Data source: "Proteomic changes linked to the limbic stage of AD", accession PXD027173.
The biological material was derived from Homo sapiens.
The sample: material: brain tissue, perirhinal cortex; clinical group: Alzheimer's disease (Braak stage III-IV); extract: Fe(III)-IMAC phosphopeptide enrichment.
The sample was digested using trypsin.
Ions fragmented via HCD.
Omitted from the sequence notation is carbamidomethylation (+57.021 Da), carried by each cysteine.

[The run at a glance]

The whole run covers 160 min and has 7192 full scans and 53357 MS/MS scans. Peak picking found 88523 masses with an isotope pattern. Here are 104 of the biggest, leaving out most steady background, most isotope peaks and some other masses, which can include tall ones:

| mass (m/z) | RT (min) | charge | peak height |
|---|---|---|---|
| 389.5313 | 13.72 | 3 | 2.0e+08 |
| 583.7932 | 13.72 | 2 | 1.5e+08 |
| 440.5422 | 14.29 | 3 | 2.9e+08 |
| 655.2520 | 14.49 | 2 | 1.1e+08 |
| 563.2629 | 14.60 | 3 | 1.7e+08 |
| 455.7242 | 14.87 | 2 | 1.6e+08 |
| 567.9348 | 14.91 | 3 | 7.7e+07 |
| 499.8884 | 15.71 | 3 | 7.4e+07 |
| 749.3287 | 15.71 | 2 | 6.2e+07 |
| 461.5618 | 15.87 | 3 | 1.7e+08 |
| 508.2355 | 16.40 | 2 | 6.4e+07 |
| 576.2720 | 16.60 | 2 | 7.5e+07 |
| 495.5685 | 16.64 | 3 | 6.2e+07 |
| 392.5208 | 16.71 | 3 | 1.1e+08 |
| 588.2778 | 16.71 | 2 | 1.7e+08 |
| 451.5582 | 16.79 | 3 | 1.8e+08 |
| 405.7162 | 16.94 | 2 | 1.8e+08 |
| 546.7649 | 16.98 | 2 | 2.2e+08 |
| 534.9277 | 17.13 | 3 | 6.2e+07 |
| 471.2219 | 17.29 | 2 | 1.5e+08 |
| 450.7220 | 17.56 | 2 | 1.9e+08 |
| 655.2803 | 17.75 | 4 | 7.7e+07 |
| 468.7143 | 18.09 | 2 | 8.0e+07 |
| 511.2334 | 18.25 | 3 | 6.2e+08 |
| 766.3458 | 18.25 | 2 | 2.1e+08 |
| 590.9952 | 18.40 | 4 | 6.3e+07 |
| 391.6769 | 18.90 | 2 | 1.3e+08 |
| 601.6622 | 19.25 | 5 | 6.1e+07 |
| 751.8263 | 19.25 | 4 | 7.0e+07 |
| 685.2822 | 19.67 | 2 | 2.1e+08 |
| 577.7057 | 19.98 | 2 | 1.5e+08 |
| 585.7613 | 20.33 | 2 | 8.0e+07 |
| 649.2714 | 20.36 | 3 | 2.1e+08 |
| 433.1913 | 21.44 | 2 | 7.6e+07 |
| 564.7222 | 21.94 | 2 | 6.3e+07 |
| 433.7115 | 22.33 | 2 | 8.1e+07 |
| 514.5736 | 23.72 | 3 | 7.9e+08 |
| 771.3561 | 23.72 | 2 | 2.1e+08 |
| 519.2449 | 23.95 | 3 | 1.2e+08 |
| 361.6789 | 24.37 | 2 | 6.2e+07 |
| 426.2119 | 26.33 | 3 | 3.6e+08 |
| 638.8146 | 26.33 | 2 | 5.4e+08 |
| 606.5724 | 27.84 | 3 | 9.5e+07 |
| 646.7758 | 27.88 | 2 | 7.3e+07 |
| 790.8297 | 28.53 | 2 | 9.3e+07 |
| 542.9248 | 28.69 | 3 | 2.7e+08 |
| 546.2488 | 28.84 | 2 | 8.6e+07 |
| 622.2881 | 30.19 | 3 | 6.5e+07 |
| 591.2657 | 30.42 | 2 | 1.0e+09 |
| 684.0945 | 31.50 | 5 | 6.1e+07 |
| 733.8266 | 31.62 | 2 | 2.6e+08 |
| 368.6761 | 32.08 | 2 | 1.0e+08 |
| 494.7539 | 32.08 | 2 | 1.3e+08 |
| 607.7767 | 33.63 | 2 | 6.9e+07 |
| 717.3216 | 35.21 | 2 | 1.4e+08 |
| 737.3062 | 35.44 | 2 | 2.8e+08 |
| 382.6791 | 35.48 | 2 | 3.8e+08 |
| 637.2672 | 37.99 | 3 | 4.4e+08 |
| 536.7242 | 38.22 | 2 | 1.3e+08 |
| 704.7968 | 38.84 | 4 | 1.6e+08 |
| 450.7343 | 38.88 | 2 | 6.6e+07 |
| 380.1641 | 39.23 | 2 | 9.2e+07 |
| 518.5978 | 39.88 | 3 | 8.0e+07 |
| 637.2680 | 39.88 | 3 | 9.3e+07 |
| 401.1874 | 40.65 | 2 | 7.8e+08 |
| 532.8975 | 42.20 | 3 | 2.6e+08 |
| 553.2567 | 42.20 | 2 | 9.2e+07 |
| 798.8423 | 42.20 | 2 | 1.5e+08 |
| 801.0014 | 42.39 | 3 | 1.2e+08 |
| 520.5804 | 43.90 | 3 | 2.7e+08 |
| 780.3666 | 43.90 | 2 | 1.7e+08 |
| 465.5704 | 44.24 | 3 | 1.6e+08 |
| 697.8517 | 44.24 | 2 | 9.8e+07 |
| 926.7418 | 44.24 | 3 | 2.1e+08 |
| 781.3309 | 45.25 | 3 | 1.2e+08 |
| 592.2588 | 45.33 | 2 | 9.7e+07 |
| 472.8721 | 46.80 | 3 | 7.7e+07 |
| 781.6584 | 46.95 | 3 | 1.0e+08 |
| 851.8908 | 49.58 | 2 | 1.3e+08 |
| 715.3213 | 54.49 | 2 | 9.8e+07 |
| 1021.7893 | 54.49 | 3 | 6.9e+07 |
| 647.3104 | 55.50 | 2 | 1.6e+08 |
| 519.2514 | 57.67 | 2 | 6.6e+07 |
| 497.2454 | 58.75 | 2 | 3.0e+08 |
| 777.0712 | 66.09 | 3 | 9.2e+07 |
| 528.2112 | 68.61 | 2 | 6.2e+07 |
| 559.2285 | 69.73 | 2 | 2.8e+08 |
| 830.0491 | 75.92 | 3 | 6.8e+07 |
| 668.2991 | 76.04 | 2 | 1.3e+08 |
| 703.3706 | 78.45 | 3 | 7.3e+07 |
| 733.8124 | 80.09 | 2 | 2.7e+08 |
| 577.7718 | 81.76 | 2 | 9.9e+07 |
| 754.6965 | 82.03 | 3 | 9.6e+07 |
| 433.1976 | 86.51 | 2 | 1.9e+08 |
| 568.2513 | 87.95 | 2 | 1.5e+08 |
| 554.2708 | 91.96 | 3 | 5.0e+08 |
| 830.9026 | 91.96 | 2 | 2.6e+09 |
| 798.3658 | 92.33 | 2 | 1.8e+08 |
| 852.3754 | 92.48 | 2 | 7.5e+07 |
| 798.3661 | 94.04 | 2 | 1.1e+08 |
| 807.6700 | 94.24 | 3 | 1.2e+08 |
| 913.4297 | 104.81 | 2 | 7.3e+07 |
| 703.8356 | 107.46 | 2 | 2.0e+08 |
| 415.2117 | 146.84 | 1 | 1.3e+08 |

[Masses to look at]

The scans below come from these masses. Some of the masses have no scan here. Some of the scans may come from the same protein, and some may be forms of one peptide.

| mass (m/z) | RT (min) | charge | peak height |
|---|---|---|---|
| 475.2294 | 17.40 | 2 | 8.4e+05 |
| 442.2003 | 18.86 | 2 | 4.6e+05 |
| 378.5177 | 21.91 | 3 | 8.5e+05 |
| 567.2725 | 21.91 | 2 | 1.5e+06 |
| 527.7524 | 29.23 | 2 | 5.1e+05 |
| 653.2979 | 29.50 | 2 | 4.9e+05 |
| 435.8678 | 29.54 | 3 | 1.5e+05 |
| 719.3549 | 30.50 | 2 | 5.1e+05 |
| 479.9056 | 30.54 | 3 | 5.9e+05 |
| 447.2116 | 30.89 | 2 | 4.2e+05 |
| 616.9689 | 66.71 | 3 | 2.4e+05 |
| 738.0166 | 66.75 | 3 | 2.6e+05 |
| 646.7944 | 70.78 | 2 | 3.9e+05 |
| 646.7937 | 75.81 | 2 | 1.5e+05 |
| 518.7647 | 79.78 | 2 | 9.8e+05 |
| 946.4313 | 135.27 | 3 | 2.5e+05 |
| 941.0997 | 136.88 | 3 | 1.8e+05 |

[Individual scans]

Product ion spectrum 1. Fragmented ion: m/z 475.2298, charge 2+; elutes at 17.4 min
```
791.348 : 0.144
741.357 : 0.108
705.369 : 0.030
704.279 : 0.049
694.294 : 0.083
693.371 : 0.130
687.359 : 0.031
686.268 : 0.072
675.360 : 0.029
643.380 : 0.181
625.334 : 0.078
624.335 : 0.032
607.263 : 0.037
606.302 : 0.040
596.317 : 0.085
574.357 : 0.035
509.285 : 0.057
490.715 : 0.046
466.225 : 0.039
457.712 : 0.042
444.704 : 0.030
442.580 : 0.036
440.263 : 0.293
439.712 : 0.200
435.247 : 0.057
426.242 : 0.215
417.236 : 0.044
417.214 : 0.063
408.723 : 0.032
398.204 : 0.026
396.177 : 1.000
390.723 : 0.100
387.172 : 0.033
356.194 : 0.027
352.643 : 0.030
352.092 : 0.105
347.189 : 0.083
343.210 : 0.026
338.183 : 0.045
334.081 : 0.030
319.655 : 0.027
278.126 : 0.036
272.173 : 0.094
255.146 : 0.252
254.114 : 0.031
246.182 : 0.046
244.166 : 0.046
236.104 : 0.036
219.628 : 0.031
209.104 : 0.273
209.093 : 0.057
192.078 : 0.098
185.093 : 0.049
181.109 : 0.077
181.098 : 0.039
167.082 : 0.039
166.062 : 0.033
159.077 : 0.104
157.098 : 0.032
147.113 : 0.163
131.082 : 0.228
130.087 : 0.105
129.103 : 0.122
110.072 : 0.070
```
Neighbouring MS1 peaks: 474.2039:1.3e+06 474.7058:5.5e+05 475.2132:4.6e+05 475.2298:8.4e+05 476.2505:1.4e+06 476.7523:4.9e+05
Sequences that fit:
- AHS[+79.9663]LNTVK	99%
Assignments: b2+ (209.104), precursor-H3PO4++ (426.242), y7++ (439.712), y6-H3PO4+ (643.380), y1+ (147.113), y1-H2O+ (129.103), y6+ (741.357), y1-NH3+ (130.087), y7-H3PO4++ (390.723), a2+ (181.109), b6-H2O+ (686.268), Imm-H (110.072), b6+ (704.279), y2+ (246.182), b6-H3PO4+ (606.302), precursor-H2O++ (466.225), b3-H3PO4+ (278.126), y5+ (574.357), b6++ (352.643), b7-H3PO4+ (705.369)

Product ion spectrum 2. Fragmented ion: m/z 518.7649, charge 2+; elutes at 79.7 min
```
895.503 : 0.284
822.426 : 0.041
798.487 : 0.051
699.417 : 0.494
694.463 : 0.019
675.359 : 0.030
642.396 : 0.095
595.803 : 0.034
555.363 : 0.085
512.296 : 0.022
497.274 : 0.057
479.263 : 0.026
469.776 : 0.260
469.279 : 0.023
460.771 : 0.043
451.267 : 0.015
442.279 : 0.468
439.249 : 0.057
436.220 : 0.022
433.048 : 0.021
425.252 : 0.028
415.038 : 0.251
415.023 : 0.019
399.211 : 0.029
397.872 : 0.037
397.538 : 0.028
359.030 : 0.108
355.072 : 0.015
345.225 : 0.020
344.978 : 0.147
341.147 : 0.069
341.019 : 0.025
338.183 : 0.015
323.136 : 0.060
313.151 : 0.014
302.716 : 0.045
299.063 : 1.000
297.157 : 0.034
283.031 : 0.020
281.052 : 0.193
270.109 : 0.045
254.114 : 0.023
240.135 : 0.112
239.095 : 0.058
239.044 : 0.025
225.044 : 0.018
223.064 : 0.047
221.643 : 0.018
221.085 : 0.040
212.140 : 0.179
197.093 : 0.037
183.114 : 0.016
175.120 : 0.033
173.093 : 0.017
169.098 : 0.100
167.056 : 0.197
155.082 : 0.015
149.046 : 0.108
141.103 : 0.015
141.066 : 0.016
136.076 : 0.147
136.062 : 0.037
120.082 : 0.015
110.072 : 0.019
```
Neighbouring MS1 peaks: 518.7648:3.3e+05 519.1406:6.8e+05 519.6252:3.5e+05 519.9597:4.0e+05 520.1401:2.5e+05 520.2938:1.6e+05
Sequences that fit:
- AS[+79.9663]VGSLPGLR	99%
Assignments: y7+ (699.417), y4+ (442.279), precursor-H3PO4++ (469.776), b3-H3PO4+ (240.135), y6+ (642.396), y5+ (555.363), b6-H3PO4+ (497.274), y8+ (798.487), b4-H3PO4+ (297.157), y1+ (175.120), y4-NH3+ (425.252), b2+ (239.044), y3+ (345.225), b2-H3PO4+ (141.066)

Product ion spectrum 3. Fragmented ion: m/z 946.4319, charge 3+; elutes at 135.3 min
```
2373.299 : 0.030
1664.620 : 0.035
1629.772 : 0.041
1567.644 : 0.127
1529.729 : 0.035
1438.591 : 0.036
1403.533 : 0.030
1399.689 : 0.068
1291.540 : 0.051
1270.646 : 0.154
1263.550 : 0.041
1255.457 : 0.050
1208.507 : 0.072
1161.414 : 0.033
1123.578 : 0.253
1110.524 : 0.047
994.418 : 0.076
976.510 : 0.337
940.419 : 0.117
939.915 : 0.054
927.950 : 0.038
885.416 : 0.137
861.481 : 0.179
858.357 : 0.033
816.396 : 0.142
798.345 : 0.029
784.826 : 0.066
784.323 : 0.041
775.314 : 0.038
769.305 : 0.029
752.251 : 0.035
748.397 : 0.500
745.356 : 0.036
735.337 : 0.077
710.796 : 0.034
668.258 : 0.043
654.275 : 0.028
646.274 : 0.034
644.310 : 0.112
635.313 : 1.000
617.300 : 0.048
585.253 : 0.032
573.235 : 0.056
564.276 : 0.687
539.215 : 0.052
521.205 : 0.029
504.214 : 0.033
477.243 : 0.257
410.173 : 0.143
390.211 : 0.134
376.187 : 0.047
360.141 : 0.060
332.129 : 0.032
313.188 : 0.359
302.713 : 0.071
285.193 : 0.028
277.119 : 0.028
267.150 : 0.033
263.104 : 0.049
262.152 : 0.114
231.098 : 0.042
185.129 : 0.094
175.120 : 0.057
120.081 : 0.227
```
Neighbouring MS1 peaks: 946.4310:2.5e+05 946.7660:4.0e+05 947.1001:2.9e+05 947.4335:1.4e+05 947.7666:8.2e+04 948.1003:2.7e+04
Sequences that fit:
- IAQPSM[+15.9949]TAS[+79.9663]PQTEEFFDLIASSQSR	99%
Assignments: y6+ (635.313), y5+ (564.276), y7+ (748.397), b3+ (313.188), y9+ (976.510), y4+ (477.243), y10+ (1123.578), Imm-F (120.081), y8+ (861.481), y11+ (1270.646), internal-FFD (410.173), b8+ (816.396), b9-H3PO4+ (885.416), y3+ (390.211), b14+ (1567.644), y2+ (262.152), b6+ (644.310), b2+ (185.129), b11+ (1208.507), y12+ (1399.689), internal-TEE (360.141), y1+ (175.120), internal-EFFD (539.215), b12-H2O+ (1291.540), internal-FD (263.104), y6-H2O+ (617.300), internal-FDL (376.187), b11-H3PO4+ (1110.524), internal-TE (231.098), y14+ (1629.772), y16++ (927.950), b13+ (1438.591), b7+ (745.356), internal-PSM[+15.9949]TA (504.214), internal-PQTEE (585.253), internal-PSM[+15.9949] (332.129), a3+ (285.193), internal-EF (277.119)

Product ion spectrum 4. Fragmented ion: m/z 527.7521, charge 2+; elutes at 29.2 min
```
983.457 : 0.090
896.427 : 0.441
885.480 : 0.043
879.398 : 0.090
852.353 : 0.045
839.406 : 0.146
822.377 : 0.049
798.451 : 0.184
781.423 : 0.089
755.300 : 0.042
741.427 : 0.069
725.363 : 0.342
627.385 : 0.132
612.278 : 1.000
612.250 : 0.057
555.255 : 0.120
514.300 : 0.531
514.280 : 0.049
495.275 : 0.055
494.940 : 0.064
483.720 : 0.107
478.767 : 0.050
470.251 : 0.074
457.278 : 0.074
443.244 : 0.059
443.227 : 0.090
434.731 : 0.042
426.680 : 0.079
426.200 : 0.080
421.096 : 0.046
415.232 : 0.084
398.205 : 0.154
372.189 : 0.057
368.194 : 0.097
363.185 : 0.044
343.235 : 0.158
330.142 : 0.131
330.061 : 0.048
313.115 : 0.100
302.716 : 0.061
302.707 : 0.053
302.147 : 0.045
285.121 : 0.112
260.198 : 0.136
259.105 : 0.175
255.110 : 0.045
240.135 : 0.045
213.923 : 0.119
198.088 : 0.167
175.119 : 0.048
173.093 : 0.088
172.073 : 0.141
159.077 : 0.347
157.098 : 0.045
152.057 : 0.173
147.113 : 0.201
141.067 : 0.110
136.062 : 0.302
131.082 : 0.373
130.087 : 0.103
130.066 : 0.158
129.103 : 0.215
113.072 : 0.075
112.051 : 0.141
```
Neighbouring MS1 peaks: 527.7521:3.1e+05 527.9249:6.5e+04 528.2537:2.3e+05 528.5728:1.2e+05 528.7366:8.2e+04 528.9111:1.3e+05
Sequences that fit:
- ASGNLGNT[+79.9663]LK	99%
Assignments: y5+ (612.278), y5-H3PO4+ (514.300), y8+ (896.427), a2+ (131.082), b2+ (159.077), y6+ (725.363), y1-H2O+ (129.103), y1+ (147.113), y8-H3PO4+ (798.451), internal-SGN (259.105), b3-H2O+ (198.088), y3-H3PO4+ (343.235), y7+ (839.406), internal-GN (172.073), y2+ (260.198), y6-H3PO4+ (627.385), b4+ (330.142), y4+ (555.255), b2-H2O+ (141.067), y9-NH3++ (483.720), y1-NH3+ (130.087), b4-NH3+ (313.115), b5+ (443.227), y8-NH3+ (879.398), y9+ (983.457), a5+ (415.232), b5-NH3+ (426.200), y4-H3PO4+ (457.278), y7-H3PO4+ (741.427), y9-H3PO4++ (443.244), internal-SGNL (372.189), precursor-H3PO4++ (478.767), y7-NH3+ (822.377), a4+ (302.147), y6++ (363.185), y9-H3PO4+ (885.480)

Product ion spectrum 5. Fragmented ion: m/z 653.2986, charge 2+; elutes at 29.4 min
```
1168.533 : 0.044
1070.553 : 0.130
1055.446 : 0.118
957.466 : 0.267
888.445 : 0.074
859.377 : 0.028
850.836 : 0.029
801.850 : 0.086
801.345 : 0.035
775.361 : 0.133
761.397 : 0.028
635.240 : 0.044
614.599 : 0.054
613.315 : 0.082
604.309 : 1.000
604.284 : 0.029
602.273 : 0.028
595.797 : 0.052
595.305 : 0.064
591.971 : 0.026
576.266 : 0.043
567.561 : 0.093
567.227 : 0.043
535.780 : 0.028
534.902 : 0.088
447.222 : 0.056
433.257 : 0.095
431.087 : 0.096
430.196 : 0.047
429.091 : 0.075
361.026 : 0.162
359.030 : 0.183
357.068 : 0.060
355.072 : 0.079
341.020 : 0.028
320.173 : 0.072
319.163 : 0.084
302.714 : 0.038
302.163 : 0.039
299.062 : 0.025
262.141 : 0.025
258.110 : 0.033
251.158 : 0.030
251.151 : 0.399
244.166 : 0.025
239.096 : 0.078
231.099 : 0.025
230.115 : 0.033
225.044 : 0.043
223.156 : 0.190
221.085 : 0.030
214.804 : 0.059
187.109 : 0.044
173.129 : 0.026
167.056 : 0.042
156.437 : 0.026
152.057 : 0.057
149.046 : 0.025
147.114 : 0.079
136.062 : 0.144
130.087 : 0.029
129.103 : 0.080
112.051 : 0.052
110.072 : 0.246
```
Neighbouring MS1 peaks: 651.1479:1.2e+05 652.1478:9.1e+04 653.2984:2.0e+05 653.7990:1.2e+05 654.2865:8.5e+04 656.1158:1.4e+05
Sequences that fit:
- HLS[+79.9663]IAQEQGDK	99%
Assignments: precursor-H3PO4++ (604.309), b2+ (251.151), y9-H3PO4+ (957.466), Imm-H (110.072), a2+ (223.156), y7+ (775.361), y10-H3PO4+ (1070.553), y9+ (1055.446), b4-H3PO4+ (433.257), y3+ (319.163), y1-H2O+ (129.103), y1+ (147.114), y8+ (888.445), b3-H3PO4+ (320.173), y4+ (447.222), b7++ (430.196), y10+ (1168.533), y5+ (576.266), internal-QE-CO (230.115), internal-QE (258.110), y1-NH3+ (130.087), b7-H3PO4+ (761.397), b7+ (859.377), b5+ (602.273), y10-H3PO4++ (535.780), y2+ (262.141)

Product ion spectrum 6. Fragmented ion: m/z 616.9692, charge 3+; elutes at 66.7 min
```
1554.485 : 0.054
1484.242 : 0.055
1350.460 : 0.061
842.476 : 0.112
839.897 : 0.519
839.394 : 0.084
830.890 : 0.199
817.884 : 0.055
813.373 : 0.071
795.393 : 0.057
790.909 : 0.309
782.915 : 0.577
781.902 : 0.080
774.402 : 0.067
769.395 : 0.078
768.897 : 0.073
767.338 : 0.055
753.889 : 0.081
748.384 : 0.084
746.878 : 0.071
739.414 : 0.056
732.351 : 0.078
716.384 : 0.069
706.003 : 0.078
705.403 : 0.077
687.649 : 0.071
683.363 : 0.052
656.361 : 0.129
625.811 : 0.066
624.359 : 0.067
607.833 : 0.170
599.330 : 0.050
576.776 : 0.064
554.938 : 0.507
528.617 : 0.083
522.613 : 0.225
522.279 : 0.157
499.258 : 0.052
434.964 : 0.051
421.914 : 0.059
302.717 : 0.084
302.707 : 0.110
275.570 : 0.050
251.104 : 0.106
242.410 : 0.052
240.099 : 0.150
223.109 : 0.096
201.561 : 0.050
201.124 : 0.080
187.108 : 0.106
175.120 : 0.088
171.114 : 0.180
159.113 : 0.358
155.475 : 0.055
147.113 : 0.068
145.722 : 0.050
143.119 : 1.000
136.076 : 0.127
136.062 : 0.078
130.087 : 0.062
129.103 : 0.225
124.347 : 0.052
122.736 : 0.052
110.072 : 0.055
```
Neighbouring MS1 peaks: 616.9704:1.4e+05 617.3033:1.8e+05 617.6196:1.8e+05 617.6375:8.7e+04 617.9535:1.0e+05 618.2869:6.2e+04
Sequences that fit: no peptide assigned

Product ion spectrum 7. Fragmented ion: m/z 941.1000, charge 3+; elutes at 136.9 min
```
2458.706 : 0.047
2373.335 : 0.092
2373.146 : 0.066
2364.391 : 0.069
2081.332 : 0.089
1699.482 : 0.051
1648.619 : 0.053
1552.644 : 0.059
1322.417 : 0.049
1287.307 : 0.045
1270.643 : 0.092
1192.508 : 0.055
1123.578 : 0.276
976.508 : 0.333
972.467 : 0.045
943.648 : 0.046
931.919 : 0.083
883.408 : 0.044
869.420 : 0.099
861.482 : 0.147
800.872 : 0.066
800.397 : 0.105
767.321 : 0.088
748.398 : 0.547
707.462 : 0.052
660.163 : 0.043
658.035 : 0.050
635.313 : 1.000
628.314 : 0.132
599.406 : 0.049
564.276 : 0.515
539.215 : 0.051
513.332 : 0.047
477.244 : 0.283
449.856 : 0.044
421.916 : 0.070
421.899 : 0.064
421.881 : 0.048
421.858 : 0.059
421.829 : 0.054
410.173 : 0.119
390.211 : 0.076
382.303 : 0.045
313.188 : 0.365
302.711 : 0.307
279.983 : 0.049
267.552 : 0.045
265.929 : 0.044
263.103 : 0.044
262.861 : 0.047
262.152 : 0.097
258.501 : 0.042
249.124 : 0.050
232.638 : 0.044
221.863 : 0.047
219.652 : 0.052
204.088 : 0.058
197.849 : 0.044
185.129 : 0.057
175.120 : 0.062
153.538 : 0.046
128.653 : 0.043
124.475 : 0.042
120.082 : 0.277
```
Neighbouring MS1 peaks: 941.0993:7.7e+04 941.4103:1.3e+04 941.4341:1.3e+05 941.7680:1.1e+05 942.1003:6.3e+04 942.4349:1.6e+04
Relative to scan 3, this peptide measures about 16.00 Da lighter. Shared peaks include scan 3's y4+, y5+, y6+, y7+, y8+, y9+, y10+ and y11+. Shifted by that mass: scan 3's b6+ to 628.314, b8+ to 800.397, b11+ to 1192.508.
Sequences that fit:
- IAQPSMTAS[+79.9663]PQTEEFFDLIASSQSR	95%
Assignments: y6+ (635.313), y7+ (748.398), y5+ (564.276), b3+ (313.188), y9+ (976.508), y4+ (477.244), Imm-F (120.082), y10+ (1123.578), y8+ (861.482), b6+ (628.314), internal-FFD (410.173), b8+ (800.397), b9-H3PO4+ (869.420), y2+ (262.152), y11+ (1270.643), y3+ (390.211), y1+ (175.120), b2+ (185.129), b11+ (1192.508), internal-EFFD (539.215), internal-FD (263.103)

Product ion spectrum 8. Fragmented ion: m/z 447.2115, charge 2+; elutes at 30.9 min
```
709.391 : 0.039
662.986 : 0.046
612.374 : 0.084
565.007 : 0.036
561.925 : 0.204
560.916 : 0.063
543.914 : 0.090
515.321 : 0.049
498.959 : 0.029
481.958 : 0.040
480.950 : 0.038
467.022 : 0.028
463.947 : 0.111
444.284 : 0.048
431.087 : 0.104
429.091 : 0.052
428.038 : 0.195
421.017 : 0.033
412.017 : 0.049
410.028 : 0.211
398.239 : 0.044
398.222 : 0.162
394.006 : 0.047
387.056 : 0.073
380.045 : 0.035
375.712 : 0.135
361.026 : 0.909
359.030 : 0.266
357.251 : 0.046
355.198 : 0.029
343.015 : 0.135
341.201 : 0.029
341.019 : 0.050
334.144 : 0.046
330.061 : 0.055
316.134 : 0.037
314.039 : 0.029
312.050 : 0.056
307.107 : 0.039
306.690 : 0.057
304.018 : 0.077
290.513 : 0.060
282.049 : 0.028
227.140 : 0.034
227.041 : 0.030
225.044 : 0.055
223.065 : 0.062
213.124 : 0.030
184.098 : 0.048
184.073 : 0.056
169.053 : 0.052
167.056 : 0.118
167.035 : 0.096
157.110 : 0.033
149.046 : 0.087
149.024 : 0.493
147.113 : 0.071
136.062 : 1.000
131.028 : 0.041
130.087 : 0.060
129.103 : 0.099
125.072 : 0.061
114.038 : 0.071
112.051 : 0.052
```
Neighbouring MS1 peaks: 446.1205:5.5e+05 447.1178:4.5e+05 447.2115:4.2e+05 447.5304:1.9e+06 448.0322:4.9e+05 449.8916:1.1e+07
Sequences that fit:
- NS[+79.9663]PASPLK	90%
Assignments: precursor-H3PO4++ (398.222), y1-H2O+ (129.103), y6+ (612.374), y1+ (147.113), y1-NH3+ (130.087), y6++ (306.690), b2-H3PO4+ (184.073), y5+ (515.321), y4+ (444.284), y3+ (357.251), y7-H3PO4++ (341.201), b2+ (282.049)

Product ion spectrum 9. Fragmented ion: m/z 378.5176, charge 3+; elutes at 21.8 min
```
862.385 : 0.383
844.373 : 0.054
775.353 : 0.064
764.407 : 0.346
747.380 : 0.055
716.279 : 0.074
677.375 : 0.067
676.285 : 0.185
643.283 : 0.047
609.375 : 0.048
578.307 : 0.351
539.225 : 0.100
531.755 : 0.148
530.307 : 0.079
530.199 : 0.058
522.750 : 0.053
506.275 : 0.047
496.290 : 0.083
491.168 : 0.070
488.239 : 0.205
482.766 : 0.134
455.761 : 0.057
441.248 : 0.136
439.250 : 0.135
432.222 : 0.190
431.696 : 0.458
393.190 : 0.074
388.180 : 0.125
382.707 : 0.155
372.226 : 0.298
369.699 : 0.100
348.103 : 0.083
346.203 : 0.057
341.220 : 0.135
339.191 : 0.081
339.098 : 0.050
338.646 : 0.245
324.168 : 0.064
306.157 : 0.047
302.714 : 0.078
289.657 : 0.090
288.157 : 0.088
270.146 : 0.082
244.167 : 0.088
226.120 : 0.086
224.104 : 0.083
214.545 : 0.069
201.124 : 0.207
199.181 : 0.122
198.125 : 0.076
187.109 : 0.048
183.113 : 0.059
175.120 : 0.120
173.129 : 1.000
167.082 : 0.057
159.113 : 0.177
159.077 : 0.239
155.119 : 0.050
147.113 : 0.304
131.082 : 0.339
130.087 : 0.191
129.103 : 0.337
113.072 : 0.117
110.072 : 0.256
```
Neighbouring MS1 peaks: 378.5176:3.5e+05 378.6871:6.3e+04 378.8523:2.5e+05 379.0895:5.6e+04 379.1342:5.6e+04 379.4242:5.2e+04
Sequences that fit:
- ASISVHS[+79.9663]PQK	99%
Assignments: internal-SI-CO (173.129), y7++ (431.696), y7+ (862.385), y5-H3PO4+ (578.307), y7-H3PO4+ (764.407), a2+ (131.082), y1-H2O+ (129.103), y1+ (147.113), y3+ (372.226), Imm-H (110.072), y5++ (338.646), b2+ (159.077), internal-SI (201.124), y8++ (488.239), y1-NH3+ (130.087), y5+ (676.285), internal-SV-CO (159.113), y7-H3PO4++ (382.707), y9++ (531.755), y4-H3PO4+ (441.248), y8-H3PO4++ (439.250), y9-H3PO4++ (482.766), y6++ (388.180), y4+ (539.225), y5-H3PO4++ (289.657), a3+ (244.167), internal-SIS (288.157), internal-PQ (226.120), internal-SIS-H2O (270.146), y6-H3PO4++ (339.191), internal-PQ-CO (198.125), internal-SVHS[+79.9663] (491.168), y6-H3PO4+ (677.375), y6+ (775.353), internal-SVH (324.168), internal-SI-H2O (183.113), y7-H2O+ (844.373), y9-H2O++ (522.750), internal-SV (187.109), internal-SVH-H2O (306.157)

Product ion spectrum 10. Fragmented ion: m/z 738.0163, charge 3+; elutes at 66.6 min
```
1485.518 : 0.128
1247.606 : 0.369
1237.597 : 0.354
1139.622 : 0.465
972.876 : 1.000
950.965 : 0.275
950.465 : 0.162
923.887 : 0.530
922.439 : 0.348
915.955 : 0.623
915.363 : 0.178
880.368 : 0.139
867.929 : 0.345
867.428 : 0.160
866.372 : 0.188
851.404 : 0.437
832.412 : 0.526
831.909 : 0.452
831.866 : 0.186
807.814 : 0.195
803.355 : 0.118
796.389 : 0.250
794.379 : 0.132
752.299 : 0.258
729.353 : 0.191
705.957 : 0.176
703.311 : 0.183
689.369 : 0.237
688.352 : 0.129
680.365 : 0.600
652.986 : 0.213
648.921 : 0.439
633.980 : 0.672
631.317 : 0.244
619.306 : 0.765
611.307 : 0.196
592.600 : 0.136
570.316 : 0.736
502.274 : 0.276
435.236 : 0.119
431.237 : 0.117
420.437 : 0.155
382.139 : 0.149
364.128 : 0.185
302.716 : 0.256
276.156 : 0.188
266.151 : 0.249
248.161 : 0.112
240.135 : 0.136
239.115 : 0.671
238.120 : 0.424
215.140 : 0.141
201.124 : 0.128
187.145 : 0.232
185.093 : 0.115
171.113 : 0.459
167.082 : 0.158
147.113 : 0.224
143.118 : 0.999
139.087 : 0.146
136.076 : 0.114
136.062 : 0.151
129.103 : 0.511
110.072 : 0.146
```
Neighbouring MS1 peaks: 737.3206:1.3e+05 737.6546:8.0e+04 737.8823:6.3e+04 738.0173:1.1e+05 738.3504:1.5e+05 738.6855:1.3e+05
Sequences that fit:
- LTS[+79.9663]PAASEKPDLAGYEAQGAR	99%
Assignments: y18++ (915.955), y16++ iso1 (832.412), y16++ (831.909), y8+ (851.404), y12+ (1247.606), y9+ (922.439), y5+ (502.274), y19-H3PO4++ iso1 (950.965), y15++ (796.389), y6+ (631.317), a2+ (187.145), b3-H2O+ (364.128), y19-H3PO4++ (950.465), y17++ (867.428), b3+ (382.139), b2+ (215.140), internal-PAA (240.135), y7+ (794.379), y13++ (688.352), y4+ (431.237), Imm-Y (136.076)

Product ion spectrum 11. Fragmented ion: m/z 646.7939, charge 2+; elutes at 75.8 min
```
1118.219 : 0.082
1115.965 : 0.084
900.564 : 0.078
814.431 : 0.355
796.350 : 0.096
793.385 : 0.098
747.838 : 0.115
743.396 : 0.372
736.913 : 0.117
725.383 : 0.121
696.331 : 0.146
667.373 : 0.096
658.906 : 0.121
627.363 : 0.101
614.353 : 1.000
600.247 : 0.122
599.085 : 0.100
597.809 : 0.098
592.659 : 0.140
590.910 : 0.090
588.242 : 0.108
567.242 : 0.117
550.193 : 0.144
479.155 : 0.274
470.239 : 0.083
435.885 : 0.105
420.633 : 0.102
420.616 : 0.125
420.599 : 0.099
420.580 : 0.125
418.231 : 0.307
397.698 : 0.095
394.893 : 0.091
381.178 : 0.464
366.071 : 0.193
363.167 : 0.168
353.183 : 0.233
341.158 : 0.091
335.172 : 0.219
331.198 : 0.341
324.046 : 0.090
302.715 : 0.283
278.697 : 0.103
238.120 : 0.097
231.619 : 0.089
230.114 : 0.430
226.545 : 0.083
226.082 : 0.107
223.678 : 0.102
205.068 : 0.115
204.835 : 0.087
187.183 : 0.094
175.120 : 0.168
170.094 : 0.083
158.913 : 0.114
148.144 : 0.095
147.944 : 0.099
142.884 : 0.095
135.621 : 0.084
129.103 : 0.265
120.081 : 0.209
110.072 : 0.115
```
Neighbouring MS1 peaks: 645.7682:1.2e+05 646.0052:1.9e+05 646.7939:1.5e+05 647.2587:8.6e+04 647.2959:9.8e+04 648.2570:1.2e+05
Sequences that fit:
- [-17.0265]-QS[+79.9663]SLAEPVSPSK	60%
- [-17.0265]-QSS[+79.9663]LAEPVSPSK	40%
The site of the modification is ambiguous.
Assignments for the first candidate: y6+ (614.353), b4-H3PO4+ (381.178), y7+ (743.396), y8+ (814.431), y3+ (331.198), y4+ (418.231), b4+ (479.155), y1-H2O+ (129.103), b3+ (366.071), b5+ (550.193), y7-H2O+ (725.383), precursor-H3PO4++ (597.809)

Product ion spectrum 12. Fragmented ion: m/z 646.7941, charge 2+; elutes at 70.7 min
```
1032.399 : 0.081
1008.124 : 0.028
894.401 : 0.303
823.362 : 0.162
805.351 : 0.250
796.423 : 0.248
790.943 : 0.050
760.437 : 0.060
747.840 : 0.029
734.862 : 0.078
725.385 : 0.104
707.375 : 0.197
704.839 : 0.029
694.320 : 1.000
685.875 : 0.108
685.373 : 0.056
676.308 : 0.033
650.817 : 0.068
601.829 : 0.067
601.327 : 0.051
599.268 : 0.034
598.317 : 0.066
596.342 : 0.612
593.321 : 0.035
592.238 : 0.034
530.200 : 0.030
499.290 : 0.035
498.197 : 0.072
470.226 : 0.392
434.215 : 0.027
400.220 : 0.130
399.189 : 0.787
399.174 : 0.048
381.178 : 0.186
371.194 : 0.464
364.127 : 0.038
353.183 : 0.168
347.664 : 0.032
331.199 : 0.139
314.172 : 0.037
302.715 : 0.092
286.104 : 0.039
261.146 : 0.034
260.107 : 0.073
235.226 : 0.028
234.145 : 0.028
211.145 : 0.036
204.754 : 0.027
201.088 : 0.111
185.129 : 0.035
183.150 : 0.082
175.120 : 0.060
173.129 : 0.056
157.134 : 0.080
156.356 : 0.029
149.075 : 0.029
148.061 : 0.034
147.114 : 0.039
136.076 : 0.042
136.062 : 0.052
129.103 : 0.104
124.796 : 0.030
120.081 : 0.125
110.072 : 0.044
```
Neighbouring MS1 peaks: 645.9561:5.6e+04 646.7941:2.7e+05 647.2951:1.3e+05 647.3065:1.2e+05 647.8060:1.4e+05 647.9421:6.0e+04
Sequences that fit:
- [-17.0265]-QSSLAEPVS[+79.9663]PSK	99%
Assignments: y6+ (694.320), b4+ (399.189), y6-H3PO4+ (596.342), a4+ (371.194), b5+ (470.226), y8+ (894.401), y7-H2O+ (805.351), y8-H3PO4+ (796.423), b4-H2O+ (381.178), y7+ (823.362), y3+ (331.199), y4-H3PO4+ (400.220), internal-AE (201.088), y7-H3PO4+ (725.385), y1-H2O+ (129.103), internal-LA-CO (157.134), y4+ (498.197), y1+ (147.114), b3+ (286.104), internal-PVS[+79.9663] (364.127), y3-NH3+ (314.172), y5-H3PO4+ (499.290), internal-LA (185.129), b6+ (599.268), y6-H2O+ (676.308), y6++ (347.664), y2+ (234.145)

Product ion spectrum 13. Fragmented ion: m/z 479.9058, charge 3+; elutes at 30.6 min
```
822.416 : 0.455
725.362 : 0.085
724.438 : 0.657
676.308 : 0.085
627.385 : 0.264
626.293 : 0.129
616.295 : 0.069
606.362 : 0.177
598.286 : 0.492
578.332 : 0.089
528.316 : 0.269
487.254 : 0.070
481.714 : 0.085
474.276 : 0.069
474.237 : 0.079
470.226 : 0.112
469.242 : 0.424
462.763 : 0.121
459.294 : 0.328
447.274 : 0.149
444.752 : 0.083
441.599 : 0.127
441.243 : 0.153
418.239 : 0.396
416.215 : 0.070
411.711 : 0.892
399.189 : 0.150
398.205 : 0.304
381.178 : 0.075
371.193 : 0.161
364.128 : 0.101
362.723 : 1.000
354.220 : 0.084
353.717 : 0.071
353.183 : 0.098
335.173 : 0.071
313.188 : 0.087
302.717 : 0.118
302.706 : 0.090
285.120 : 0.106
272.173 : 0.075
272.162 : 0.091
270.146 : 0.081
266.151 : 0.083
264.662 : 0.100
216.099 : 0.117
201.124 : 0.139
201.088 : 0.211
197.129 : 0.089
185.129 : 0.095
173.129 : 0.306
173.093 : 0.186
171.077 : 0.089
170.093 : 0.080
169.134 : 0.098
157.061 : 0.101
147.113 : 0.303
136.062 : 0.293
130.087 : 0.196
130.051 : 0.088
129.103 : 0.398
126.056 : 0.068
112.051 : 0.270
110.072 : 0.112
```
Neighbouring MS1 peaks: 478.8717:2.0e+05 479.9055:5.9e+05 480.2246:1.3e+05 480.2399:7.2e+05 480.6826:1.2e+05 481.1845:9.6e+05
Sequences that fit:
- QSSLAEPVS[+79.9663]PSKK	98%
Assignments: y7-H3PO4++ (362.723), y7++ (411.711), y7-H3PO4+ (724.438), b6-H2O+ (598.286), y7+ (822.416), b5-H2O+ (469.242), y1-H2O+ (129.103), y4+ (459.294), internal-SL-CO (173.129), b4-H2O+ (398.205), y1+ (147.113), y5-H3PO4+ (528.316), y6-H3PO4+ (627.385), internal-AE (201.088), y1-NH3+ (130.087), internal-AE-CO (173.093), b4-NH3+ (399.189), internal-SL (201.124), y5+ (626.293), y9-H3PO4++ (462.763), b2+ (216.099), b5-NH3+ (470.226), b3-H2O+ (285.120), internal-PVS[+79.9663] (364.128), y5-H3PO4++ (264.662), internal-PV-CO (169.134), internal-LA (185.129), internal-SLA (272.162), internal-PV (197.129), internal-PSK (313.188), y6+ (725.362), internal-PVS[+79.9663]PSK (676.308), b4+ (416.215), b5+ (487.254), b6+ (616.295)

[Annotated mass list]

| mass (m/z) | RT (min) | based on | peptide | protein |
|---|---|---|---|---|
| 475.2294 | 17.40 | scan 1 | AHS[+79.9663]LNTVK | AKAP10 |
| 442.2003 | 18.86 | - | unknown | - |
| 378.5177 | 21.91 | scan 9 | ASISVHS[+79.9663]PQK | AKAP10 |
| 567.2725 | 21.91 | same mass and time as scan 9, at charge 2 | ASISVHS[+79.9663]PQK | AKAP10 |
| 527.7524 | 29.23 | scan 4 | ASGNLGNT[+79.9663]LK | GPSM1 (or a close relative) |
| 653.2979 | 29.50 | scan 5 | HLS[+79.9663]IAQEQGDK | GPSM1 |
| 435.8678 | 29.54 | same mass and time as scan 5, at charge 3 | HLS[+79.9663]IAQEQGDK | GPSM1 |
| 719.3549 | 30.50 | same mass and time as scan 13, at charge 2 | QSSLAEPVS[+79.9663]PSKK | AKAP10 |
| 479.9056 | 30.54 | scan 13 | QSSLAEPVS[+79.9663]PSKK | AKAP10 |
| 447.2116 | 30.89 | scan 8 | NS[+79.9663]PASPLK | AKAP10 |
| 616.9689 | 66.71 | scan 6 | unknown | - |
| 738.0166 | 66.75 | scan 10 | LTS[+79.9663]PAASEKPDLAGYEAQGAR | GPSM1 |
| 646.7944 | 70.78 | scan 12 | [-17.0265]-QSSLAEPVS[+79.9663]PSK | AKAP10 |
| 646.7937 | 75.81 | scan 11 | [-17.0265]-QS[+79.9663]SLAEPVSPSK (site uncertain) | AKAP10 |
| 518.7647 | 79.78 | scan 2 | AS[+79.9663]VGSLPGLR | GPSM1 |
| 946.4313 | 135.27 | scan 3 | IAQPSM[+15.9949]TAS[+79.9663]PQTEEFFDLIASSQSR | GPSM1 |
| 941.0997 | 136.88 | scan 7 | IAQPSMTAS[+79.9663]PQTEEFFDLIASSQSR | GPSM1 |

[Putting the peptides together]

- Scans 1, 8, 9, 11, 12 and 13: 5 peptides of A-kinase anchor protein 10, mitochondrial (AKAP10, O43572). These scans cover residues 46-55, 171-191 and 277-284 of its 662 residues.
- Scans 2, 3, 4, 5, 7 and 10: 5 peptides of G-protein-signaling modulator 1 (GPSM1, Q86YR5). These scans cover residues 108-117, 132-142, 385-405, 537-561 and 568-577 of its 675 residues. 1 of the peptides could also come from a close relative.